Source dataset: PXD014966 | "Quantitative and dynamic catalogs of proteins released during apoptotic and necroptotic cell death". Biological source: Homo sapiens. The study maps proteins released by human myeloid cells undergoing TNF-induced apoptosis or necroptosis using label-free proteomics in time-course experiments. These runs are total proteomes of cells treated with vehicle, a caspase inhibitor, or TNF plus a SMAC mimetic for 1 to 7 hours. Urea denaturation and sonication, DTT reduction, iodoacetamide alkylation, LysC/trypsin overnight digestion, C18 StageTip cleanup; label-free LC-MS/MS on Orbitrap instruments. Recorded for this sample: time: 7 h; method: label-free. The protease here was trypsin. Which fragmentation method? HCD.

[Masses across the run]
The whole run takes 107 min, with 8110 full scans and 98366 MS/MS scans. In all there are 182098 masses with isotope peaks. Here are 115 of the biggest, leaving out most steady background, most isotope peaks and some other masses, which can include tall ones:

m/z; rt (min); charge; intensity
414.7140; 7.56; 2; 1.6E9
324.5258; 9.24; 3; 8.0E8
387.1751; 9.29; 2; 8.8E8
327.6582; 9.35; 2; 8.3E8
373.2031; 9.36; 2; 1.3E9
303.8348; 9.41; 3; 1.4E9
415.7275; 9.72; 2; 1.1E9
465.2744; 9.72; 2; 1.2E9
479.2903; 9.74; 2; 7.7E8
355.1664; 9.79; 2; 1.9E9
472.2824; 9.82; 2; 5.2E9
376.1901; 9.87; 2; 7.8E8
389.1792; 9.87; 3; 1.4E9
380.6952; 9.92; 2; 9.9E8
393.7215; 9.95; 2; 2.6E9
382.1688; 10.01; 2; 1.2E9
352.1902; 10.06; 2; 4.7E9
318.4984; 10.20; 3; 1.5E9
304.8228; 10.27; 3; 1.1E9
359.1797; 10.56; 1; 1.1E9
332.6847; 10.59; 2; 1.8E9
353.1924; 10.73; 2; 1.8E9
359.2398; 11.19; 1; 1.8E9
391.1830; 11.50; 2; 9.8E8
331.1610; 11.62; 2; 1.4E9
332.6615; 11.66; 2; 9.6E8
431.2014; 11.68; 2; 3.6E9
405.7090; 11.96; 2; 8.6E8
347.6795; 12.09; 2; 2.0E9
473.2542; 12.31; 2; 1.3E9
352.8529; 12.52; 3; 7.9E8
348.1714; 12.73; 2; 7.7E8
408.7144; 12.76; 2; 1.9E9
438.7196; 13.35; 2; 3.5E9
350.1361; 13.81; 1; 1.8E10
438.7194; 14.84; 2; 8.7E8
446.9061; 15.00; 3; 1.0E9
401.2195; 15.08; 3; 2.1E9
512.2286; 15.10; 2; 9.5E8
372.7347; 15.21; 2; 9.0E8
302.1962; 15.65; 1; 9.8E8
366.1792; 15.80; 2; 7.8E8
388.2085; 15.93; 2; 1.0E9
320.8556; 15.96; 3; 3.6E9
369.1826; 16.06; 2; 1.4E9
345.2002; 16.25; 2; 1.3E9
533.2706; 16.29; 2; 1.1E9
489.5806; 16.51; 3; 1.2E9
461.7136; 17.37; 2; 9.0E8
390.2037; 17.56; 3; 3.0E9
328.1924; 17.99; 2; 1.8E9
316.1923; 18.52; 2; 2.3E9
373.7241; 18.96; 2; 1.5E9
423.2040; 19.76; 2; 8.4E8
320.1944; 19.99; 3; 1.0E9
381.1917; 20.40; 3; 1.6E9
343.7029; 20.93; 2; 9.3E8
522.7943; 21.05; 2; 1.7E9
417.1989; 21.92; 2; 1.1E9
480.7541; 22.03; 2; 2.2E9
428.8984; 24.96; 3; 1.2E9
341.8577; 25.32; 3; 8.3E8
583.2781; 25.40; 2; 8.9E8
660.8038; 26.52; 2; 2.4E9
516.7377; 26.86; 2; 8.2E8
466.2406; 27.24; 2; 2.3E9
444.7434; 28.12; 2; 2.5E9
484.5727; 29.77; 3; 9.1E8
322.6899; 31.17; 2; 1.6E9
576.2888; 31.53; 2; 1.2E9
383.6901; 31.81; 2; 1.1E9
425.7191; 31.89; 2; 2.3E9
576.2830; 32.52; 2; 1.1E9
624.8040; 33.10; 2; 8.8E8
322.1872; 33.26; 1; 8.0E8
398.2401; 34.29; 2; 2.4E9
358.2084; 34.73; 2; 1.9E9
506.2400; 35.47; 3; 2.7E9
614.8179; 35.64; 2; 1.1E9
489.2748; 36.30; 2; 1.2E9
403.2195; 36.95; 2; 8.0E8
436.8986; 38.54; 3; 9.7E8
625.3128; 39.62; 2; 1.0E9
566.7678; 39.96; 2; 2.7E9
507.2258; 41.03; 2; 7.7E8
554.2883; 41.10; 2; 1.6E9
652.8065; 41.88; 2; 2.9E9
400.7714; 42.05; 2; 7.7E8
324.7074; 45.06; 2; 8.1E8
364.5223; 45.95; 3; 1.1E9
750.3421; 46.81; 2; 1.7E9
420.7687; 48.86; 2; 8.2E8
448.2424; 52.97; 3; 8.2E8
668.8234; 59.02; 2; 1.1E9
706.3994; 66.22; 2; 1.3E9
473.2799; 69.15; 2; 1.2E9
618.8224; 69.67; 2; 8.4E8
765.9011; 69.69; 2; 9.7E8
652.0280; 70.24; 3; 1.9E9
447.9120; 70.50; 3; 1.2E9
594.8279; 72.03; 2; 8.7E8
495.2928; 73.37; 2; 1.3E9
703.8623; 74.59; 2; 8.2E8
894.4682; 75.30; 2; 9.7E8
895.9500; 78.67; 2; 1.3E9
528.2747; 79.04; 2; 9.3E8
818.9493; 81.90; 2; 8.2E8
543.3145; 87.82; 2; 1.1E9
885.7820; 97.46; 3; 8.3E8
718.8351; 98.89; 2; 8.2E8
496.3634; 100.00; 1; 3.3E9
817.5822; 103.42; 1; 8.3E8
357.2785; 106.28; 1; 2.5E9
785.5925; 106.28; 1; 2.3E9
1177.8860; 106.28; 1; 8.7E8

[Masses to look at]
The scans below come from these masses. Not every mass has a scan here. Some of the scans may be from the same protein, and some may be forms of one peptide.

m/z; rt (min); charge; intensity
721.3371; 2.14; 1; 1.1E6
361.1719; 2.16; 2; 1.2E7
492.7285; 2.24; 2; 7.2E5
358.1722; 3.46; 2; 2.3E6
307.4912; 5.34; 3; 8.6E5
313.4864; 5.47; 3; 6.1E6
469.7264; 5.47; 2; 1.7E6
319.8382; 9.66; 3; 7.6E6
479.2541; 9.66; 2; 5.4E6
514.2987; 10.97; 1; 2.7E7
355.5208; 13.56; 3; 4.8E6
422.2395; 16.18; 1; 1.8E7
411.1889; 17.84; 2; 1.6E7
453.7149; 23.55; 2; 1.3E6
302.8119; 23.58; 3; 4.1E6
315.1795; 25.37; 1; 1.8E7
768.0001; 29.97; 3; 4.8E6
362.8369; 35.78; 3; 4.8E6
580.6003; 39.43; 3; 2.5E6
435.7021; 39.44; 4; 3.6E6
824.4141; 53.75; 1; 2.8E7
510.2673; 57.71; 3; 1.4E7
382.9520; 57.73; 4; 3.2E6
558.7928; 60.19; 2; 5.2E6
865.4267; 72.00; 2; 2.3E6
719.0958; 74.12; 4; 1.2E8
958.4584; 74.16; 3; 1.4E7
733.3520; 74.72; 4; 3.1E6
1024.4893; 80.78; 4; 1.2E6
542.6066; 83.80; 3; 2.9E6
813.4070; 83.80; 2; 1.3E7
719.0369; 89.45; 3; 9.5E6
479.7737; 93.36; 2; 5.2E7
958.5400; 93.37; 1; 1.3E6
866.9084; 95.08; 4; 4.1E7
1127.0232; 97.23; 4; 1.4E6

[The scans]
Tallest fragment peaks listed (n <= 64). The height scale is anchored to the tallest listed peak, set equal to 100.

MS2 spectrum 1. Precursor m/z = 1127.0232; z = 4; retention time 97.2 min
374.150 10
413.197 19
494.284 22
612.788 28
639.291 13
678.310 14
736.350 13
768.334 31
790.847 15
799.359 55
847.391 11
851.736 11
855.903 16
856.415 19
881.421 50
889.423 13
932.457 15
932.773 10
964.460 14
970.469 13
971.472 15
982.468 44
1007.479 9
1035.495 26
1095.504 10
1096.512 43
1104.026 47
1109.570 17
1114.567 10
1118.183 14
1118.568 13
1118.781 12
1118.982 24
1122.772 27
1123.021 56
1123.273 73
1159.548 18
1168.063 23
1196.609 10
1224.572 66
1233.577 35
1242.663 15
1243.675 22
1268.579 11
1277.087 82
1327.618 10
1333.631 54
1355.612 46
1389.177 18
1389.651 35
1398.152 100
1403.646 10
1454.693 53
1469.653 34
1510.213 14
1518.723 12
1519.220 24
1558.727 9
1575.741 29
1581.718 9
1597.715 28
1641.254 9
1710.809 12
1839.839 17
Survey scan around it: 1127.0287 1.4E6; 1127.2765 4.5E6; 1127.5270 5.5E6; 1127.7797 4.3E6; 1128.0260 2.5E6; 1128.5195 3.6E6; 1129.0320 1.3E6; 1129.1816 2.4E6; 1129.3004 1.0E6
Peptide call: C[Pyro-carbamidomethyl]LRPEELTNQMNQIEISMQHEQLEESFQELVEDYRR
Assignment confidence: more likely than not
Alternative assignments: none found
Labelled peaks:
374.150 int(NQM)
413.197 b3
494.284 y3
612.788 b10(2+)
639.291 b5
678.310 b11(2+)
736.350 y17(3+)
768.334 b6
790.847 b13-NH3(2+)
799.359 b13(2+)
847.391 b14-NH3(2+)
851.736 y20(3+)
855.903 b14(2+)
881.421 b7
889.423 y21(3+)
964.460 b8-H2O
982.468 b8
1035.495 y16(2+)
1095.504 y17-NH3(2+)
1096.512 b9
1104.026 y17(2+)
1122.772 prec-NH3(4+)
1123.021 prec-NH3(4+)+i
1123.273 prec-NH3(4+)+2i
1159.548 y18-NH3(2+)
1168.063 y18(2+)
1224.572 b10
1233.577 y19(2+)
1268.579 y20-NH3(2+)
1277.087 y20(2+)
1327.618 a11
1333.631 y21(2+)
1355.612 b11
1389.651 y22-NH3(2+)
1398.152 y22(2+)
1403.646 b23(2+)
1454.693 y23(2+)
1469.653 b12
1510.213 y24-NH3(2+)
1518.723 y24(2+)
1519.220 y24(2+)+i
1575.741 y25(2+)
1597.715 b13
1641.254 y26(2+)
1710.809 b14
1839.839 b15

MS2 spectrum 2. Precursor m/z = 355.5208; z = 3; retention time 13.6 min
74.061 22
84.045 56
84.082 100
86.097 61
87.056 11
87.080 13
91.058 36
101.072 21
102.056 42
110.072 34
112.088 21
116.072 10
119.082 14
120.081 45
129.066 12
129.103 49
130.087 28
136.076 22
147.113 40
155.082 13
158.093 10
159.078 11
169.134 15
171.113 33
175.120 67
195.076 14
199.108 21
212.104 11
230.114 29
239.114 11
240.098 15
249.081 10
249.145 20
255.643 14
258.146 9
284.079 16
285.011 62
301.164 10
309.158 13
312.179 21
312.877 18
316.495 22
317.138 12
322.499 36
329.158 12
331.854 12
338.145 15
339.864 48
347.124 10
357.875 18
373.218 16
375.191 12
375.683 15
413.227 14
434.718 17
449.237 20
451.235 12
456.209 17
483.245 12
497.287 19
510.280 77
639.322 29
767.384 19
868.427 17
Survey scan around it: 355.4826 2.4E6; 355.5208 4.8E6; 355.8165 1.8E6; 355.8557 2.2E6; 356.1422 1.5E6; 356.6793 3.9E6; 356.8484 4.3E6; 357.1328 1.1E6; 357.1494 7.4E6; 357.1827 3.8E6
Peptide call: VPTQEPTHR
Assignment confidence: almost certain
Alternative assignments: none found
Labelled peaks:
74.061 Imm-T
84.045 Imm-E-H2O
101.072 Imm-Q
102.056 Imm-E
110.072 Imm-H
112.088 Imm-R-NH3
158.093 y1-NH3
169.134 a2
175.120 y1
255.643 y4(2+)
312.179 y2
322.499 y8(3+)
375.191 y6-H2O(2+)
375.683 y6-NH3(2+)
413.227 y3
434.718 y7(2+)
456.209 int(PTQE)
483.245 y8(2+)
510.280 y4
639.322 y5
767.384 y6
868.427 y7

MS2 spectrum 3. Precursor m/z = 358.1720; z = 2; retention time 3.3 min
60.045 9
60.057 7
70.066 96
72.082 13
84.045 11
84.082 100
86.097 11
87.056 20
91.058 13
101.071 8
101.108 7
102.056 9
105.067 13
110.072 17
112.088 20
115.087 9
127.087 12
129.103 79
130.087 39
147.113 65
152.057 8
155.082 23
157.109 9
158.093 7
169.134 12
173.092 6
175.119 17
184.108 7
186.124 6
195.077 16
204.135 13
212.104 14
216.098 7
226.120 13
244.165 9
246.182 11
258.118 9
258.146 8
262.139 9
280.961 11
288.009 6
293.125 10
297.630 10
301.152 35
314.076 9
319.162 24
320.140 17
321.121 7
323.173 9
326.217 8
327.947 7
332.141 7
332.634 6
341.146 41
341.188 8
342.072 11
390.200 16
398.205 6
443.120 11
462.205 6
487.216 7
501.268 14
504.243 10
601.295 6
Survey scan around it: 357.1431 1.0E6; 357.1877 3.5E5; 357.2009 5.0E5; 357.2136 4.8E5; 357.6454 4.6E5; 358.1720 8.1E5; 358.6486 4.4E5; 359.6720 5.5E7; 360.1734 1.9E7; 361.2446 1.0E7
Peptide call: NPNAGDK
Assignment confidence: almost certain
Alternative assignments: none found
Labelled peaks:
70.066 Imm-P
84.082 Imm-K-NH3
87.056 a1
101.108 Imm-K
129.103 y1-H2O
130.087 y1-NH3
147.113 y1
184.108 a2
195.077 b2-NH3
212.104 b2
262.139 y2
301.152 y6(2+)
319.162 y3
390.200 y4
487.216 y5-NH3
504.243 y5
601.295 y6

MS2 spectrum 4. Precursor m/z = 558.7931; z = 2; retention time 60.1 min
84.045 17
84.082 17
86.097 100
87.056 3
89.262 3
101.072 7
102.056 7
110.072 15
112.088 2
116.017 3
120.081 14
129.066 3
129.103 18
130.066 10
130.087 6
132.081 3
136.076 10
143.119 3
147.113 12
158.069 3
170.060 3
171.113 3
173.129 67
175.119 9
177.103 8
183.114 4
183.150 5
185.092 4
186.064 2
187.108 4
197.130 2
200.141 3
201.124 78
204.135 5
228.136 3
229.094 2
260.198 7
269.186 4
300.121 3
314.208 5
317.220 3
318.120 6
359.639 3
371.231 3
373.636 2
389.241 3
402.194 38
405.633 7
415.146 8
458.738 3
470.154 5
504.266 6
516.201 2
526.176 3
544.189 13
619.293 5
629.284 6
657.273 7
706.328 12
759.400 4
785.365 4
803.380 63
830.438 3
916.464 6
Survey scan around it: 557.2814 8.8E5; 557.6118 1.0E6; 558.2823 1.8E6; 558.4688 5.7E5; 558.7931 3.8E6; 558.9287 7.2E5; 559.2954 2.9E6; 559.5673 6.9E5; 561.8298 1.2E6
Peptide call: SLLPSDDELK
Assignment confidence: almost certain
Alternative assignments: none found
Labelled peaks:
84.045 Imm-E-H2O
84.082 Imm-K-NH3
86.097 Imm-L/I
102.056 Imm-E
129.103 y1-H2O
130.087 y1-NH3
147.113 y1
173.129 a2
183.114 b2-H2O
185.092 int(PS)
201.124 b2
260.198 y2
300.121 int(PSD)
314.208 b3
371.231 y3-H2O
389.241 y3
402.194 y7(2+)
415.146 int(PSDD)
458.738 y8(2+)
504.266 y4
544.189 int(PSDDE)
619.293 y5
657.273 int(PSDDEL)
706.328 y6
785.365 y7-H2O
803.380 y7
916.464 y8

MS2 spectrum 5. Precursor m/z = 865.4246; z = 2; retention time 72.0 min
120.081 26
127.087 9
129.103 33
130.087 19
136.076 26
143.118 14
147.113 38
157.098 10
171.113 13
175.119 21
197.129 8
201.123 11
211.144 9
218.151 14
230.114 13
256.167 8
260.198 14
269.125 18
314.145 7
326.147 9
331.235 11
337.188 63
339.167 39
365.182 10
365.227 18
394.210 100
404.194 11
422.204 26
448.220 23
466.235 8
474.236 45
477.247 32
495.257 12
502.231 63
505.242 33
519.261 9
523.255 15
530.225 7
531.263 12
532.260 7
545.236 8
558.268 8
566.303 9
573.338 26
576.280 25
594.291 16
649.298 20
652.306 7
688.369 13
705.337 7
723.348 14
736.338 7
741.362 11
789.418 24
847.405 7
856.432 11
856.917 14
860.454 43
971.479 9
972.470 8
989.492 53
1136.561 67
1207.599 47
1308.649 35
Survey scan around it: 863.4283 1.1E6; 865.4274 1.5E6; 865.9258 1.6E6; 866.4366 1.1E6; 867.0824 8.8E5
Peptide call: GPD[Dehydrated]GLTAFEATDNQAIK
Assignment confidence: more likely than not
Alternative assignments: none found
Labelled peaks:
120.081 Imm-F
127.087 a2
129.103 y1-H2O
130.087 y1-NH3
143.118 int(GL-CO)
147.113 y1
171.113 int(GL)
260.198 y2
314.145 int(NQA)
331.235 y3
365.182 int(PD[Dehydrated]GL)
394.210 a5
404.194 b5-H2O
422.204 b5
466.235 int(PD[Dehydrated]GLT)
495.257 y9(2+)
505.242 b6-H2O
523.255 b6
573.338 y5
576.280 b7-H2O
594.291 b7
688.369 y6
723.348 b8-H2O
741.362 b8
789.418 y7
856.432 prec-H2O(2+)
856.917 prec-NH3(2+)
860.454 y8
971.479 y9-H2O
972.470 y9-NH3
989.492 y9
1136.561 y10
1207.599 y11
1308.649 y12

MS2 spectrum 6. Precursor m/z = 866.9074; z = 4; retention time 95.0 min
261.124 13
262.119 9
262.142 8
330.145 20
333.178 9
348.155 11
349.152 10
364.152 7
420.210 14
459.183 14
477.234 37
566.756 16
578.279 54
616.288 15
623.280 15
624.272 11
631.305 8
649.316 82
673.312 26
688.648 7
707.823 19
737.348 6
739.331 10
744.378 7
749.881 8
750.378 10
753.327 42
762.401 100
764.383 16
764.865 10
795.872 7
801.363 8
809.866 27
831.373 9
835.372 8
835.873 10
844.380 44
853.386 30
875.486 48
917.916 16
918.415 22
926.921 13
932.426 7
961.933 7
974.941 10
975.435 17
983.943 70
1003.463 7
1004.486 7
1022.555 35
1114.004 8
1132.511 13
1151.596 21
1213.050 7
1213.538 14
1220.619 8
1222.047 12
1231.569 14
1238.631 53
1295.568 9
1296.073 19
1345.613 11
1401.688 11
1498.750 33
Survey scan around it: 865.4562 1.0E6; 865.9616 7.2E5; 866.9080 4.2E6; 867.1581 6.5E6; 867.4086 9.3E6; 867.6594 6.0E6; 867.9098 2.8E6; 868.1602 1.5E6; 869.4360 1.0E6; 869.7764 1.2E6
Peptide call: PSHSVDAHTAEVNC[Carbamidomethyl]LSFNPYSEFILATGSADK
Assignment confidence: almost certain
Alternative assignments: none found
Labelled peaks:
261.124 int(PY)
262.119 int(FN)
262.142 y2
330.145 int(PYS-H2O)
333.178 y3
348.155 int(PYS)
349.152 int(SFN)
364.152 int(SEF)
420.210 y4
477.234 y5
566.756 b11(2+)
578.279 y6
616.288 b12(2+)
623.280 b6
624.272 int(PYSEF)
631.305 y7-H2O
649.316 y7
673.312 b13(2+)
688.648 b19(3+)
737.348 int(PYSEFI)
749.881 y14(2+)
750.378 y14(2+)+i
753.327 b14(2+)
762.401 y8
801.363 b15-NH3(2+)
809.866 b15(2+)
831.373 b8
844.380 b16-H2O(2+)
853.386 b16(2+)
875.486 y9
917.916 b17-H2O(2+)
918.415 b17-NH3(2+)
926.921 b17(2+)
932.426 b9
974.941 b18-H2O(2+)
975.435 b18-NH3(2+)
983.943 b18(2+)
1003.463 b10
1022.555 y10
1114.004 b20(2+)
1132.511 b11
1151.596 y11
1220.619 y12-H2O
1222.047 b22(2+)
1231.569 b12
1238.631 y12
1295.568 b23(2+)
1296.073 b23(2+)+i
1345.613 b13
1401.688 y13
1498.750 y14

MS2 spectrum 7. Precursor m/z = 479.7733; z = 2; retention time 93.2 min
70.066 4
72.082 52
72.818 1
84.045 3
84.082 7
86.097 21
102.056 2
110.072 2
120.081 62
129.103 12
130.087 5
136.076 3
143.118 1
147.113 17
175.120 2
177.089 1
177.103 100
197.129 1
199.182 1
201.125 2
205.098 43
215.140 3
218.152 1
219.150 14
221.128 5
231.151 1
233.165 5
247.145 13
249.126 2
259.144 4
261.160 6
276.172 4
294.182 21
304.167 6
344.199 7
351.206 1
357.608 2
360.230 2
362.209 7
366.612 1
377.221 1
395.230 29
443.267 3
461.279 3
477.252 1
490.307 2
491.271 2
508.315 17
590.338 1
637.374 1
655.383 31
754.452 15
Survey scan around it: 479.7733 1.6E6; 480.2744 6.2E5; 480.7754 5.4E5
Peptide call: GFVFITFK
Assignment confidence: almost certain
Alternative assignments: none found
Labelled peaks:
72.082 Imm-V
84.082 Imm-K-NH3
86.097 Imm-L/I
120.081 Imm-F
129.103 y1-H2O
130.087 y1-NH3
147.113 y1
177.103 a2
197.129 int(IT-H2O)
205.098 b2
215.140 int(IT)
219.150 int(FV-CO)
221.128 int(TF-CO)
233.165 int(FI-CO)
247.145 int(FV)
249.126 int(TF)
261.160 int(FI)
276.172 a3
294.182 y2
304.167 b3
344.199 int(FIT-H2O)
360.230 int(VFI)
362.209 int(FIT)
377.221 y3-H2O
395.230 y3
461.279 int(VFIT)
490.307 y4-H2O
508.315 y4
637.374 y5-H2O
655.383 y5
754.452 y6

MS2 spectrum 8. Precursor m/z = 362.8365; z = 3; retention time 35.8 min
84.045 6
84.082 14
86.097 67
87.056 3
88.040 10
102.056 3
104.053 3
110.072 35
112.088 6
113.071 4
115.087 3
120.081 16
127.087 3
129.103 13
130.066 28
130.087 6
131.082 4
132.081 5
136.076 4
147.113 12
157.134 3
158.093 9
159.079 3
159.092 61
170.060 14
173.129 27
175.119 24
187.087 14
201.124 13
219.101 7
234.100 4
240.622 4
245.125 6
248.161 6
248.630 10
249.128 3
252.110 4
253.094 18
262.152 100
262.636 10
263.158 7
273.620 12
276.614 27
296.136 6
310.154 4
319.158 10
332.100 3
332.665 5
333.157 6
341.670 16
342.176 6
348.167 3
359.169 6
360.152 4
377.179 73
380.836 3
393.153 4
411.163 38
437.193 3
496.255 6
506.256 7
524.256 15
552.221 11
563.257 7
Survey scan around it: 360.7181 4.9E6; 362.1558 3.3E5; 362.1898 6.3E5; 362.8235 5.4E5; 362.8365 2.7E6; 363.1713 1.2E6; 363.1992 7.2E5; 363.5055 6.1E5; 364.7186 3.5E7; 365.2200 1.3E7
Peptide call: GTHDLWDSR
Assignment confidence: almost certain
Alternative assignments: none found
Labelled peaks:
86.097 Imm-L/I
88.040 Imm-D
110.072 Imm-H
112.088 Imm-R-NH3
131.082 a2
158.093 y1-NH3
159.079 b2
159.092 Imm-W
175.119 y1
245.125 y2-NH3
253.094 int(HD)
262.152 y2
273.620 y4-NH3(2+)
296.136 b3
359.169 y3-H2O
360.152 y3-NH3
377.179 y3
393.153 b4-H2O
411.163 b4
563.257 y4

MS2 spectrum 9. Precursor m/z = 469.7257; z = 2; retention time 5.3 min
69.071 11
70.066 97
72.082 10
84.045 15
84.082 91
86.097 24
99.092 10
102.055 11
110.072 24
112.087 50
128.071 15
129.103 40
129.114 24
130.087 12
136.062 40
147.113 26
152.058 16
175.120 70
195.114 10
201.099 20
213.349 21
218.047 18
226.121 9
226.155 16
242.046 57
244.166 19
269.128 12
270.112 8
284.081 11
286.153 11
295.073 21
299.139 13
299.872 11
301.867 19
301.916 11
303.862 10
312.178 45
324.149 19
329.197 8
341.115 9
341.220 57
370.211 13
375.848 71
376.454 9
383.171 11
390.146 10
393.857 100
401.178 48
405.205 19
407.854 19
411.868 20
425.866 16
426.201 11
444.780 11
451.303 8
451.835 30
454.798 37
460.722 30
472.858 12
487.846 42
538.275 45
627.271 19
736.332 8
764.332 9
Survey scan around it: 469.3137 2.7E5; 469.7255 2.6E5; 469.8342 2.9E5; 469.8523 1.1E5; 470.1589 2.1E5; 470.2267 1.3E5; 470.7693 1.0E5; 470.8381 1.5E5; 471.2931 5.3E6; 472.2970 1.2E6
Peptide call: ERDPEHR
Assignment confidence: highly likely
Alternative assignments: none found
Labelled peaks:
70.066 Imm-P
84.045 Imm-E-H2O
102.055 a1
110.072 Imm-H
112.087 Imm-R-NH3
129.114 Imm-R
175.120 y1
269.128 b2-NH3
286.153 b2
312.178 y2
383.171 b3-H2O
401.178 b3
405.205 y6(2+)
460.722 prec-H2O(2+)
538.275 y4
627.271 b5
764.332 b6

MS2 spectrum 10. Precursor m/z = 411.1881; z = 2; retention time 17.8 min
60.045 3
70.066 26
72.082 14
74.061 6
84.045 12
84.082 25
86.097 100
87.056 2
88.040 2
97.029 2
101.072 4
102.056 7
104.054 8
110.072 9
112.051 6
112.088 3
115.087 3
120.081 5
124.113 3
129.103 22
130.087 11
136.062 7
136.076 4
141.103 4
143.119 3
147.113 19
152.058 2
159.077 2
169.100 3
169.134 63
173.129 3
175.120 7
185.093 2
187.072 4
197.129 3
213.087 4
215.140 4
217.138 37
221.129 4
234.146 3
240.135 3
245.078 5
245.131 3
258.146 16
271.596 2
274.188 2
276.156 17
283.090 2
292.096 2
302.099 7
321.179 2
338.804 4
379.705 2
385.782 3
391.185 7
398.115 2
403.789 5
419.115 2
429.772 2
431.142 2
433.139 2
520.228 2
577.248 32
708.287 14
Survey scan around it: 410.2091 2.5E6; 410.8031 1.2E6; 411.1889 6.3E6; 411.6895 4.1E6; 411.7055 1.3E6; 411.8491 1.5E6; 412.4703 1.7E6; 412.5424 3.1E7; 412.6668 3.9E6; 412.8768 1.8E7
Peptide call: LMGEDEK
Assignment confidence: almost certain
Alternative assignments: none found
Labelled peaks:
84.045 Imm-E-H2O
84.082 Imm-K-NH3
86.097 Imm-L/I
88.040 Imm-D
102.056 Imm-E
104.054 Imm-M
129.103 y1-H2O
130.087 y1-NH3
147.113 y1
159.077 int(GE-CO)
187.072 int(GE)
217.138 a2
245.078 int(ED)
245.131 b2
258.146 y2-H2O
276.156 y2
302.099 int(GED)
391.185 y3
431.142 int(GEDE)
433.139 int(MGED)
520.228 y4
577.248 y5
708.287 y6

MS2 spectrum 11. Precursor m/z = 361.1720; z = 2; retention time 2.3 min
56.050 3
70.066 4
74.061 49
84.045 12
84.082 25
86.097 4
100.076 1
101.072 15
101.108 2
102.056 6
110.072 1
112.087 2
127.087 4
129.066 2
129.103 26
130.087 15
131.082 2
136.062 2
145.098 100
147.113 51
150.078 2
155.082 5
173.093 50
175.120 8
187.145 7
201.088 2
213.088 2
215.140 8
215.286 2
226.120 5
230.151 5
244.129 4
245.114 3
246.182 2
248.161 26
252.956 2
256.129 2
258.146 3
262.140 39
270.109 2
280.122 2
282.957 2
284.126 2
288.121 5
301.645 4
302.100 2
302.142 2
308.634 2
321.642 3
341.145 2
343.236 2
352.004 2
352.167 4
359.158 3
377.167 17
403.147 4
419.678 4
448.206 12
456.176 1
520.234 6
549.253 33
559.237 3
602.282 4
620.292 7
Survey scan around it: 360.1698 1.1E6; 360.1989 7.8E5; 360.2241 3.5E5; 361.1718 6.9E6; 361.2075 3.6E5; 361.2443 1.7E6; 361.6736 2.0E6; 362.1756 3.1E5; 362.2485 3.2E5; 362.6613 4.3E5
Peptide call: TATADDK
Assignment confidence: almost certain
Alternative assignments: none found
Labelled peaks:
74.061 a1
84.082 Imm-K-NH3
101.108 Imm-K
129.103 y1-H2O
130.087 y1-NH3
145.098 a2
147.113 y1
155.082 b2-H2O
173.093 b2
244.129 y2-H2O
245.114 y2-NH3
256.129 b3-H2O
262.140 y2
270.109 int(TAD-H2O)
288.121 int(TAD)
301.645 y6-H2O(2+)
302.100 int(ADD)
352.167 prec-H2O(2+)
359.158 y3-H2O
377.167 y3
403.147 int(TADD)
448.206 y4
549.253 y5
602.282 y6-H2O
620.292 y6

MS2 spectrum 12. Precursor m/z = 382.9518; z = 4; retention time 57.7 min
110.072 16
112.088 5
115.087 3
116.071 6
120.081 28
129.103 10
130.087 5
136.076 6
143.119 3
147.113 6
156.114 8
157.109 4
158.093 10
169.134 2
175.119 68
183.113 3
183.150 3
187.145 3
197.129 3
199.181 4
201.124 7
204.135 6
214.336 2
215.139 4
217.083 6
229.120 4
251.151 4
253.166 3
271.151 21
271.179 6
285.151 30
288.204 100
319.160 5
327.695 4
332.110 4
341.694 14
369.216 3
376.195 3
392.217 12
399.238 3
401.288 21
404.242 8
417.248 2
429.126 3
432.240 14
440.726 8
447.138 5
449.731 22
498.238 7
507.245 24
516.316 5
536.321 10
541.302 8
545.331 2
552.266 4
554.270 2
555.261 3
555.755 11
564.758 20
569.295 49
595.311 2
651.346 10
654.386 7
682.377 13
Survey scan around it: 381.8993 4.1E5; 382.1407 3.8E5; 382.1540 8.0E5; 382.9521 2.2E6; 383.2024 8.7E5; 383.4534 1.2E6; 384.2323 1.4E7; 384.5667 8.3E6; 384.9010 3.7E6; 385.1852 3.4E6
Peptide call: RQFHLTDDDLLR
Assignment confidence: almost certain
Alternative assignments: none found
Labelled peaks:
110.072 Imm-H
112.088 Imm-R-NH3
120.081 Imm-F
157.109 y1-H2O
158.093 y1-NH3
175.119 y1
187.145 int(LT-CO)
197.129 int(LT-H2O)
201.124 int(DL-CO)
215.139 int(LT)
217.083 int(TD)
229.120 int(DL)
251.151 int(HL)
271.179 y2-NH3
285.151 b4(2+)
288.204 y2
332.110 int(TDD)
341.694 b5(2+)
392.217 b6(2+)
401.288 y3
404.242 a3
432.240 b3
440.726 b7-H2O(2+)
447.138 int(TDDD)
449.731 b7(2+)
498.238 b8-H2O(2+)
507.245 b8(2+)
516.316 y4
541.302 a4
552.266 b4-NH3
555.755 b9-H2O(2+)
564.758 b9(2+)
569.295 b4
654.386 a5
682.377 b5

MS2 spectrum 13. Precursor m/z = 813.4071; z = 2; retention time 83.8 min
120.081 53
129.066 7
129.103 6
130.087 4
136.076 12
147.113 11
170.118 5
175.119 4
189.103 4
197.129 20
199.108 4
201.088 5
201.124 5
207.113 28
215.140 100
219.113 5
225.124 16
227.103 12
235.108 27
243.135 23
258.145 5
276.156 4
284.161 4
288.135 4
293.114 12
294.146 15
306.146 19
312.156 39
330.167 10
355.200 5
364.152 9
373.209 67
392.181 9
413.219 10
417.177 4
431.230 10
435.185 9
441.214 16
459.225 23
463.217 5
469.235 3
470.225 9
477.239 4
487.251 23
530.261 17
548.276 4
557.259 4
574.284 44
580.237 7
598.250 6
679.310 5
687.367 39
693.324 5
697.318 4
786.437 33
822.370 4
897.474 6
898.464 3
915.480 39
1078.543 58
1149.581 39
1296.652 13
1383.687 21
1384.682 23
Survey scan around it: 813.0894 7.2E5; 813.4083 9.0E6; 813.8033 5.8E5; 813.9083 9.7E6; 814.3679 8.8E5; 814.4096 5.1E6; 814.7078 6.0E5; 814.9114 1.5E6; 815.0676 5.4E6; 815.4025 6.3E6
Peptide call: EISFAYEVLSNPEK
Assignment confidence: almost certain
Alternative assignments: none found
Labelled peaks:
120.081 Imm-F
129.103 y1-H2O
130.087 y1-NH3
136.076 Imm-Y
147.113 y1
199.108 int(PE-CO)
201.124 int(IS)
207.113 int(SF-CO)
215.140 a2
219.113 int(FA)
225.124 b2-H2O
227.103 int(PE)
235.108 int(SF)
243.135 b2
258.145 y2-H2O
276.156 y2
288.135 int(SFA-H2O)
293.114 int(YE)
306.146 int(SFA)
312.156 b3-H2O
330.167 b3
355.200 y3-H2O
364.152 int(AYE)
373.209 y3
392.181 int(YEV)
459.225 b4-H2O
463.217 int(AYEV)
470.225 y4-NH3
477.239 b4
487.251 y4
530.261 b5-H2O
548.276 b5
557.259 y5-NH3
574.284 y5
687.367 y6
693.324 b6-H2O
786.437 y7
822.370 b7-H2O
897.474 y8-H2O
915.480 y8
1078.543 y9
1149.581 y10
1296.652 y11
1383.687 y12
1384.682 y12+i

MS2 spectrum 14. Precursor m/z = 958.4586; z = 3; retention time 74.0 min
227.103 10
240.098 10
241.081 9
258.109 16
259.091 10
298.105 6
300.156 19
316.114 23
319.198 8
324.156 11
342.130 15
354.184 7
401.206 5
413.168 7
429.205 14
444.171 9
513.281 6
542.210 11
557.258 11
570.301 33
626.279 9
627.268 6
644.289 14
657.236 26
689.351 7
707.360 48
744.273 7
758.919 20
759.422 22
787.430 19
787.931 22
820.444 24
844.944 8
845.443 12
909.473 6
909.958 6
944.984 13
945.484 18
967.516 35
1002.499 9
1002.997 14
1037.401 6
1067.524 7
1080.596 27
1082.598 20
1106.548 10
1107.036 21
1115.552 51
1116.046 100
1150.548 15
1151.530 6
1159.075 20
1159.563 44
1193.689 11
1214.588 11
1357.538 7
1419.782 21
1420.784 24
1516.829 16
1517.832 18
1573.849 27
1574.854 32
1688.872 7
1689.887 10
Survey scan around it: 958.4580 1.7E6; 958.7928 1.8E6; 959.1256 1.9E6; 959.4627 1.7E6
Peptide call: IGEEQSPEDAEDGPPELLFIHGGHTAK
Assignment confidence: almost certain
Alternative assignments: none found
Labelled peaks:
227.103 int(PE)
240.098 int(EQ-H2O)
241.081 int(EE-H2O)
258.109 int(EQ)
259.091 int(EE)
298.105 int(GEE-H2O)
300.156 b3
316.114 int(GEE)
319.198 y3
324.156 int(PPE)
342.130 int(PED)
354.184 y7(2+)
413.168 int(PEDA)
444.171 int(GEEQ)
513.281 y5
542.210 int(PEDAE)
557.258 b5
570.301 y6
626.279 b6-H2O
627.268 b6-NH3
644.289 b6
657.236 int(PEDAED)
689.351 y7-H2O
707.360 y7
758.919 y14(2+)
759.422 y14(2+)+i
787.430 y15(2+)
787.931 y15(2+)+i
820.444 y8
844.944 y16(2+)
845.443 y16(2+)+i
909.473 y17(2+)
944.984 y18(2+)
945.484 y18(2+)+i
967.516 y9
1002.499 y19(2+)
1002.997 y19(2+)+i
1080.596 y10
1106.548 y21-H2O(2+)
1107.036 y21-NH3(2+)
1115.552 y21(2+)
1116.046 y21(2+)+i
1150.548 y22-NH3(2+)
1193.689 y11
1214.588 y23-NH3(2+)
1357.538 b13
1419.782 y13
1420.784 y13+i
1516.829 y14
1517.832 y14+i
1573.849 y15
1574.854 y15+i
1688.872 y16
1689.887 y16+i

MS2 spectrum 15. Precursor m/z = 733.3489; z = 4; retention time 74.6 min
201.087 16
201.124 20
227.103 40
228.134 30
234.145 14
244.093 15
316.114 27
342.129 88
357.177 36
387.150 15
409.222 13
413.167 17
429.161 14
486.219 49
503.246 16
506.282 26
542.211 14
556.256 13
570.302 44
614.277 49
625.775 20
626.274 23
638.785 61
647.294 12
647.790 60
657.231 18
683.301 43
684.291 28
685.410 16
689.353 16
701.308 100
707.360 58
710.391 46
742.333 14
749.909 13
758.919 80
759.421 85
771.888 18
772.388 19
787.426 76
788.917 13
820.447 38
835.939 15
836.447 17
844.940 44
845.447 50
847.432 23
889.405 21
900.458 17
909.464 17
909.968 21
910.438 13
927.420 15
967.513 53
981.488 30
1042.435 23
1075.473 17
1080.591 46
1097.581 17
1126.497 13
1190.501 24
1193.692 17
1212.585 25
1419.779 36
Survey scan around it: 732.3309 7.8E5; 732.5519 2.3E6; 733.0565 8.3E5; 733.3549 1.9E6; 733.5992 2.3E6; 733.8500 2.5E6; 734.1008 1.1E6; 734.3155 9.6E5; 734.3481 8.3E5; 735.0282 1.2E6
Relative to scan 14, the neutral mass is about 57.01 Da heavier. The peaks in common include scan 14's y9, y10, y11, y13, y14(2+), y15(2+), y16(2+) and y17(2+). Moved by the same mass: that scan's b3 to 357.177, b5 to 614.277, b6 to 701.308.
Peptide call: [Carbamidomethyl]-IGEEQSPEDAEDGPPELLFIHGGHTAK
Assignment confidence: more likely than not
Alternative assignments: none found
Labelled peaks:
201.087 int(AE)
201.124 y2-NH3
227.103 int(PE)
228.134 b2
316.114 int(GEE)
342.129 int(PED)
357.177 b3
387.150 int(EEQ)
413.167 int(PEDA)
429.161 int(SPED)
486.219 b4
506.282 y14(3+)
542.211 int(PEDAE)
570.302 y6
614.277 b5
683.301 b6-H2O
684.291 b6-NH3
689.353 y7-H2O
701.308 b6
707.360 y7
710.391 y13(2+)
749.909 y14-H2O(2+)
758.919 y14(2+)
759.421 y14(2+)+i
787.426 y15(2+)
820.447 y8
835.939 y16-H2O(2+)
836.447 y16-H2O(2+)+i
844.940 y16(2+)
845.447 y16(2+)+i
900.458 y17-H2O(2+)
909.464 y17(2+)
909.968 y17(2+)+i
927.420 b8
967.513 y9
1042.435 b9
1080.591 y10
1193.692 y11
1419.779 y13

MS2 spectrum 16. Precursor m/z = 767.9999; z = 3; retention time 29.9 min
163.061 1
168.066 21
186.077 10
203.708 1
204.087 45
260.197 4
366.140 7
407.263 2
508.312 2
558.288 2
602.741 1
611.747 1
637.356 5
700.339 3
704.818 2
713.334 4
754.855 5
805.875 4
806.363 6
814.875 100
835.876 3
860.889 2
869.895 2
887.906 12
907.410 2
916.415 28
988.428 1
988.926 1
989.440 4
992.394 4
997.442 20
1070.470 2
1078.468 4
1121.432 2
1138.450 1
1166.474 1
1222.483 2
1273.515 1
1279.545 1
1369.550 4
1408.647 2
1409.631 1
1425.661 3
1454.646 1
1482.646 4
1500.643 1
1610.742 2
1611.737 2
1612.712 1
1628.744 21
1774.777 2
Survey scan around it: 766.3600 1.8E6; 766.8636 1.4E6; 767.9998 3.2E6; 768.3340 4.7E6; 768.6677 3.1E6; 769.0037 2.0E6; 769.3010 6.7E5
Peptide call: NDRN[Glycan:HexNAc2Hex2Fuc1]SSDETFLK
Assignment confidence: highly likely
Alternative assignments: none found
Labelled peaks:
168.066 HexNAc-2H2O
186.077 HexNAc-H2O
204.087 HexNAc
260.197 y2
366.140 HexHexNAc
407.263 y3
508.312 y4
637.356 y5
713.334 Y0(2+)
814.875 Y1(2+)
887.906 Y1+Fuc(2+)
916.415 Y2(2+)
989.440 Y2+Fuc(2+)
997.442 Y3(2+)
1078.468 Y4(2+)
1166.474 b10
1279.545 b11
1425.661 Y0
1628.744 Y1
1774.777 Y1+Fuc

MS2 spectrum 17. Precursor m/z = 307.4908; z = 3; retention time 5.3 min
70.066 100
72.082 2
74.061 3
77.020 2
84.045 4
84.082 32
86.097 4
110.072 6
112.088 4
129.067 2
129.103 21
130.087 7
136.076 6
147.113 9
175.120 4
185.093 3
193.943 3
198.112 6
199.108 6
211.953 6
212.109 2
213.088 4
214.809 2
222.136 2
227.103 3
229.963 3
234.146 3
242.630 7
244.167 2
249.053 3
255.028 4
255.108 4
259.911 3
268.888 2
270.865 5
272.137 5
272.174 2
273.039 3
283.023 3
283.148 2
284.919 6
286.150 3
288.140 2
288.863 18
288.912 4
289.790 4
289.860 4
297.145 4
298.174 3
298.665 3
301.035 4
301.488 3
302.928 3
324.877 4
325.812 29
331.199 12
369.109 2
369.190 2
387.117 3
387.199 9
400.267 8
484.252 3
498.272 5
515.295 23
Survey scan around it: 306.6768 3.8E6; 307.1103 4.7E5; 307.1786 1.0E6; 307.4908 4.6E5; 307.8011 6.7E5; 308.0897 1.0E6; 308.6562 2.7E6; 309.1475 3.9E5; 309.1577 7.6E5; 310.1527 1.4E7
Peptide call: REHTSYK
Assignment confidence: more likely than not
Alternative assignments: none found
Labelled peaks:
74.061 y1(2+)
84.045 Imm-E-H2O
84.082 Imm-K-NH3
110.072 Imm-H
112.088 Imm-R-NH3
129.103 y1-H2O
130.087 y1-NH3
136.076 Imm-Y
147.113 y1
199.108 y3(2+)
212.109 b3(2+)
286.150 b2
297.145 b5-H2O(2+)
301.488 prec-H2O(3+)

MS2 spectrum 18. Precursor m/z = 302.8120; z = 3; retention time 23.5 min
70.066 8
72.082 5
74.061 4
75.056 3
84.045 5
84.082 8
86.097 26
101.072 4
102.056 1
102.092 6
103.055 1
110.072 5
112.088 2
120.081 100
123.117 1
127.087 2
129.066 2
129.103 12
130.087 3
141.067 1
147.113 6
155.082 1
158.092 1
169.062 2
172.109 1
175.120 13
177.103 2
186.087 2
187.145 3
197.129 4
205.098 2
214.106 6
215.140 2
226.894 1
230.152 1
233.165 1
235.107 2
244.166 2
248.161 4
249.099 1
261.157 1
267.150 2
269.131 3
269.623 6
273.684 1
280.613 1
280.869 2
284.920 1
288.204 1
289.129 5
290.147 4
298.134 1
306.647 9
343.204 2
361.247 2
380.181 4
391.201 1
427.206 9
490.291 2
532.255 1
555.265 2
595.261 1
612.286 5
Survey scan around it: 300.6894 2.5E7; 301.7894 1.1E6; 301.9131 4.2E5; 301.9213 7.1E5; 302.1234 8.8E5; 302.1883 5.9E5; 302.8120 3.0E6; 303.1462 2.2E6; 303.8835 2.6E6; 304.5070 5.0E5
Peptide call: FFGQHDR
Assignment confidence: almost certain
Alternative assignments: none found
Labelled peaks:
84.045 Imm-Q-NH3
101.072 Imm-Q
110.072 Imm-H
112.088 Imm-R-NH3
120.081 Imm-F
158.092 y1-NH3
175.120 y1
177.103 int(FG-CO)
186.087 int(GQ)
205.098 int(FG)
214.106 y3(2+)
267.150 a2
269.131 y4-H2O(2+)
269.623 y4-NH3(2+)
290.147 y2
298.134 y5-NH3(2+)
306.647 y5(2+)
380.181 y6(2+)
427.206 y3
555.265 y4
595.261 y5-NH3
612.286 y5

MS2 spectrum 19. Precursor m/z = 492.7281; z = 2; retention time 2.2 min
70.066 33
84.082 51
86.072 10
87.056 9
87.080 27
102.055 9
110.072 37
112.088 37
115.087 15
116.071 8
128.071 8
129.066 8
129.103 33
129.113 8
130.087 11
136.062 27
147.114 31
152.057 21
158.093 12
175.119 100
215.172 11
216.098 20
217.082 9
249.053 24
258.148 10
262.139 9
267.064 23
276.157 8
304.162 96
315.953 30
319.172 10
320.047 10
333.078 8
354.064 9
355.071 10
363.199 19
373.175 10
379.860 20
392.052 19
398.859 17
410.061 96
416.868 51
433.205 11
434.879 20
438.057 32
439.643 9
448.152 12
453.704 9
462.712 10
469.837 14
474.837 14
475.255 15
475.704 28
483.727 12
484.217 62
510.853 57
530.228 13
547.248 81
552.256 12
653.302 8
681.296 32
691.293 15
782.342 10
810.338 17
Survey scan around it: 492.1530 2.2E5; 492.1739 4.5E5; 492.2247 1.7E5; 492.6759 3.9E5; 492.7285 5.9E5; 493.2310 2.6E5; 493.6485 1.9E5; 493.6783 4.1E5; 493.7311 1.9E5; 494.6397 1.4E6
Peptide call: HREEEER
Assignment confidence: more likely than not
Alternative assignments: none found
Labelled peaks:
102.055 Imm-E
110.072 Imm-H
112.088 Imm-R-NH3
129.113 Imm-R
158.093 y1-NH3
175.119 y1
276.157 b2-H2O
304.162 y2
433.205 y3
483.727 prec-H2O(2+)
484.217 prec-NH3(2+)
552.256 b4
653.302 a5
681.296 b5
691.293 y5
782.342 a6
810.338 b6

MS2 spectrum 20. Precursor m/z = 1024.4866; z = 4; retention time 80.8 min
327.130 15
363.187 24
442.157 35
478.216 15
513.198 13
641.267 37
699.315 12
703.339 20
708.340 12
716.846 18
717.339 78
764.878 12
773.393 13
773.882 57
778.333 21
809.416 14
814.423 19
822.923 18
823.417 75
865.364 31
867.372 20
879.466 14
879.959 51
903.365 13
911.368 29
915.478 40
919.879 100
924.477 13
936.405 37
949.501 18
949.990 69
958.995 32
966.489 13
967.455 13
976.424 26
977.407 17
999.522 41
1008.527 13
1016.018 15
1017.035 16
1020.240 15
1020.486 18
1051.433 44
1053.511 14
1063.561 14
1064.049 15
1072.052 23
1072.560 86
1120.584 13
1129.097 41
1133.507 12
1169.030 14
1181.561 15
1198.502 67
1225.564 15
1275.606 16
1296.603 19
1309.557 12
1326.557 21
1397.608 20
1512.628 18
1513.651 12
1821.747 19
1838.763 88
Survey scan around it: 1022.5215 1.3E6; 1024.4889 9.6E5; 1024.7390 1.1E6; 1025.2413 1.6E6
Peptide call: LVLGTHTSDEQN[Deamidated]HLVIASVQLPNDDAQFDASHYDSEK
Assignment confidence: more likely than not
Alternative assignments: LVLGTHTSDEQ[Deamidated]NHLVIASVQLPNDDAQFDASHYDSEK (less likely)
The doubt is over which residue is modified.
Labelled peaks (first sequence):
327.130 int(PND)
363.187 y3
442.157 int(PNDD)
478.216 y4
513.198 int(PNDDA)
641.267 y5
699.315 y12(2+)
708.340 b13-H2O(2+)
717.339 b13(2+)
764.878 b14-H2O(2+)
773.882 b14(2+)
778.333 y6
814.423 b15-H2O(2+)
823.417 b15(2+)
865.364 y7
879.959 b16(2+)
911.368 y16-NH3(2+)
915.478 b17(2+)
919.879 y16(2+)
924.477 b9
936.405 y8
949.990 b18-H2O(2+)
958.995 b18(2+)
966.489 b27(3+)
976.424 y17(2+)
999.522 b19-H2O(2+)
1008.527 b19(2+)
1020.240 prec-NH3(4+)
1020.486 prec-NH3(4+)+i
1051.433 y9
1053.511 b10
1063.561 b20-H2O(2+)
1064.049 b20-NH3(2+)
1072.560 b20(2+)
1120.584 b21-NH3(2+)
1129.097 b21(2+)
1133.507 y20(2+)
1169.030 y21(2+)
1181.561 b11
1198.502 y10
1225.564 y22(2+)
1296.603 b12
1309.557 y11-NH3
1326.557 y11
1397.608 y12
1512.628 y13
1821.747 y16-NH3
1838.763 y16

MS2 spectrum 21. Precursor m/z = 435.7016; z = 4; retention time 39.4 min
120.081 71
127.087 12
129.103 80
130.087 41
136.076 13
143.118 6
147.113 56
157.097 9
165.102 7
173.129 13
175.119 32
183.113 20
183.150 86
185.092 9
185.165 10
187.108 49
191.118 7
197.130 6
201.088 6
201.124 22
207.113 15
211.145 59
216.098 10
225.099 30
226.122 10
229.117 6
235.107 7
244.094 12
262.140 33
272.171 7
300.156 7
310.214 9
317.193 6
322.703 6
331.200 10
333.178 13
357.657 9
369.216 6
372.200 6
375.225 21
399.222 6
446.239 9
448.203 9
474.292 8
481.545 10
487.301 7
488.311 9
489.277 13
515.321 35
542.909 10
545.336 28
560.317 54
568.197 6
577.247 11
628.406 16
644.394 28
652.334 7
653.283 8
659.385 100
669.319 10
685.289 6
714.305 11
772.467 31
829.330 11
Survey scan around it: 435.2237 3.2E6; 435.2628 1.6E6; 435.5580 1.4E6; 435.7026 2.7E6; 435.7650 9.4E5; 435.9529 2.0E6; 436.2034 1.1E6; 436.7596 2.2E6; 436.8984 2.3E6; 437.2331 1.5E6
Peptide call: LPSHSFEIDHEDADK
Assignment confidence: almost certain
Alternative assignments: none found
Labelled peaks:
120.081 Imm-F
129.103 y1-H2O
130.087 y1-NH3
147.113 y1
183.150 a2
211.145 b2
262.140 y2
333.178 y3
357.657 y6(2+)
448.203 y4
481.545 y12(3+)
542.909 y14(3+)
577.247 y5
653.283 y11(2+)
714.305 y6
829.330 y7

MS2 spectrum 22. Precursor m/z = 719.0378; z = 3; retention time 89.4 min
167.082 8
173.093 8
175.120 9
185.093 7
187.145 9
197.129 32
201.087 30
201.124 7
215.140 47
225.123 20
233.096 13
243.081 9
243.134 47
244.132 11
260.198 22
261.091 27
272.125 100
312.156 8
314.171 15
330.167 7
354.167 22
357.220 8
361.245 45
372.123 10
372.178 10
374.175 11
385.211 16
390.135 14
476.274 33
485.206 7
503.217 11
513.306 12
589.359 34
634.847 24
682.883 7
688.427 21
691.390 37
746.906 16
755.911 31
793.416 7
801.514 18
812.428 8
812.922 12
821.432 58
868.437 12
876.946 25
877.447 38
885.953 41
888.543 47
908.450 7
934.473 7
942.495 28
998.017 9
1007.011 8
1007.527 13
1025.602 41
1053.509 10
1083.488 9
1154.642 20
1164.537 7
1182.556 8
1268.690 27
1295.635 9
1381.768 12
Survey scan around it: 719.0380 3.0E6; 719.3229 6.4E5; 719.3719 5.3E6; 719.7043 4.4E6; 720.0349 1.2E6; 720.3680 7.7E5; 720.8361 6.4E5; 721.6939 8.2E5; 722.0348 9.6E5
Peptide call: AAELEMELNEHSLVIDTLK
Assignment confidence: almost certain
Alternative assignments: none found
Labelled peaks:
173.093 int(AE-CO)
187.145 int(TL-CO)
197.129 int(TL-H2O)
201.087 int(AE)
201.124 int(SL)
215.140 int(TL)
225.123 int(EL-H2O)
233.096 int(EM-CO)
243.081 int(EM-H2O)
243.134 int(EL)
244.132 a3
260.198 y2
261.091 int(EM)
272.125 b3
312.156 int(IDT-H2O)
314.171 int(AEL)
330.167 int(IDT)
354.167 int(ELE-H2O)
361.245 y3
372.123 int(EME-H2O)
372.178 int(ELE)
374.175 int(LEM)
385.211 b4
390.135 int(EME)
476.274 y4
503.217 int(ELEM)
513.306 y9(2+)
589.359 y5
634.847 y11(2+)
682.883 y12-NH3(2+)
688.427 y6
691.390 y12(2+)
746.906 y13-H2O(2+)
755.911 y13(2+)
801.514 y7
812.428 y14-H2O(2+)
812.922 y14-NH3(2+)
821.432 y14(2+)
876.946 y15-H2O(2+)
877.447 y15-NH3(2+)
885.953 y15(2+)
888.543 y8
942.495 y16(2+)
998.017 y17-H2O(2+)
1007.011 y17(2+)
1025.602 y9
1154.642 y10
1268.690 y11
1381.768 y12

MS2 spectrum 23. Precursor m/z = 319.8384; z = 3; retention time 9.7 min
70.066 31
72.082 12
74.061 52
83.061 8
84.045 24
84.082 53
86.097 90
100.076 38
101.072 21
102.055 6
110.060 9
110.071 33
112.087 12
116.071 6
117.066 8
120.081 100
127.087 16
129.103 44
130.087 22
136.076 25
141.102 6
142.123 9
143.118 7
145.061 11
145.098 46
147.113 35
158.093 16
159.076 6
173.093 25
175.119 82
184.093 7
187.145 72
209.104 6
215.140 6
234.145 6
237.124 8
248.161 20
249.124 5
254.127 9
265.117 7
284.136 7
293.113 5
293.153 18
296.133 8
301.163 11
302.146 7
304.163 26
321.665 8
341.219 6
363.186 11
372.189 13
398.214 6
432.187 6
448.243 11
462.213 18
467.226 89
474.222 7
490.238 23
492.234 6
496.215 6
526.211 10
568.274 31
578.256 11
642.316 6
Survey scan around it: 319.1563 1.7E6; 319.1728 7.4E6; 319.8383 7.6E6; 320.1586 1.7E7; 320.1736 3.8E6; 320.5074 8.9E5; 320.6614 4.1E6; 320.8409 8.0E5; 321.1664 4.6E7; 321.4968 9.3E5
Peptide call: TITGHAETK
Assignment confidence: almost certain
Alternative assignments: none found
Labelled peaks:
74.061 y1(2+)
84.045 Imm-E-H2O
84.082 Imm-K-NH3
86.097 Imm-L/I
102.055 Imm-E
110.071 Imm-H
116.071 y2-NH3(2+)
129.103 y1-H2O
130.087 y1-NH3
147.113 y1
187.145 a2
215.140 b2
248.161 y2
293.153 y5(2+)
321.665 y6(2+)
363.186 y7-H2O(2+)
372.189 y7(2+)
448.243 y4
568.274 y5-NH3
642.316 y6

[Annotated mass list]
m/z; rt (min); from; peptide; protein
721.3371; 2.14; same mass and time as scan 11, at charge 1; TATADDK; BTF3 (or a close relative)
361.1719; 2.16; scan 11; TATADDK; BTF3 (or a close relative)
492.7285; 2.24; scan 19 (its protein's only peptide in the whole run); HREEEER (uncertain); MAN1A2, if the peptide is right (rests on one peptide)
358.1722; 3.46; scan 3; NPNAGDK; DNAJA2
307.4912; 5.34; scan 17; REHTSYK (uncertain); SMC2, if the peptide is right
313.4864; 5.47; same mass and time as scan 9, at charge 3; ERDPEHR; VKORC1L1
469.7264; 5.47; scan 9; ERDPEHR; VKORC1L1
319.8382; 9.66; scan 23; TITGHAETK; BTF3
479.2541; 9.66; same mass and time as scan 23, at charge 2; TITGHAETK; BTF3
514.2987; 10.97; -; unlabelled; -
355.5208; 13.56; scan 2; VPTQEPTHR; KANK2
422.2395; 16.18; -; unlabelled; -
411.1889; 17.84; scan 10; LMGEDEK; PFDN2
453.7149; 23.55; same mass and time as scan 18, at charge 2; FFGQHDR; ZMYND8
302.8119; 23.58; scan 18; FFGQHDR; ZMYND8
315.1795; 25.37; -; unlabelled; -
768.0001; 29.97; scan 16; NDRN[Glycan:HexNAc2Hex2Fuc1]SSDETFLK; GPNMB
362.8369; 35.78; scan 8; GTHDLWDSR; GBE1
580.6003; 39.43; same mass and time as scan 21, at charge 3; LPSHSFEIDHEDADK; DOCK10
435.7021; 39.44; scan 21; LPSHSFEIDHEDADK; DOCK10
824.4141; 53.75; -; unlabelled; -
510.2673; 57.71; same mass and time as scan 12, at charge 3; RQFHLTDDDLLR; GBE1
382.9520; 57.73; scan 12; RQFHLTDDDLLR; GBE1
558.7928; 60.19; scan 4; SLLPSDDELK; NGLY1
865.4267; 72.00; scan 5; GPD[Dehydrated]GLTAFEATDNQAIK (uncertain); MTPN, if the peptide is right
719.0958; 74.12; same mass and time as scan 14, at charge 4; IGEEQSPEDAEDGPPELLFIHGGHTAK; RBBP4
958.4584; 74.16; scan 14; IGEEQSPEDAEDGPPELLFIHGGHTAK; RBBP4
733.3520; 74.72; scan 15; [Carbamidomethyl]-IGEEQSPEDAEDGPPELLFIHGGHTAK (uncertain); RBBP4, if the peptide is right
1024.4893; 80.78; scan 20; LVLGTHTSDEQN[Deamidated]HLVIASVQLPNDDAQFDASHYDSEK (site uncertain); RBBP4
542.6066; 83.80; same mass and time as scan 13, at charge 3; EISFAYEVLSNPEK; DNAJA2
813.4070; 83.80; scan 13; EISFAYEVLSNPEK; DNAJA2
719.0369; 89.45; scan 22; AAELEMELNEHSLVIDTLK; PFDN2
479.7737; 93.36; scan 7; GFVFITFK; HNRNPAB
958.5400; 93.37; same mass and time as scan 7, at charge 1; GFVFITFK; HNRNPAB
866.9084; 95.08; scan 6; PSHSVDAHTAEVNC[Carbamidomethyl]LSFNPYSEFILATGSADK; RBBP4
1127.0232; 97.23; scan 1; C[Pyro-carbamidomethyl]LRPEELTNQMNQIEISMQHEQLEESFQELVEDYRR (uncertain); HAT1, if the peptide is right

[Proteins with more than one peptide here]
- Scans 3 and 13: 2 peptides of DnaJ homolog subfamily A member 2 (DNAJA2, O60884). These scans cover residues 40-46 and 49-62 of its 412 residues.
- Scans 6, 14 and 20: 3 peptides of Histone-binding protein RBBP4 (RBBP4, Q09028). These scans cover residues 66-102, 265-296 and 350-376 of its 425 residues. Scan 15 may belong here too.
- Scans 8 and 12: 2 peptides of 1,4-alpha-glucan-branching enzyme (GBE1, Q04446). These scans cover residues 317-325 and 565-576 of its 702 residues.
- Scans 10 and 22: 2 peptides of Prefoldin subunit 2 (PFDN2, Q9UHV9). These scans cover residues 44-62 and 126-132 of its 154 residues.
- Scans 11 and 23: 2 peptides of Transcription factor BTF3 (BTF3, P20290). These scans cover residues 80-86 and 133-141 of its 206 residues. 1 of the peptides could also come from a close relative.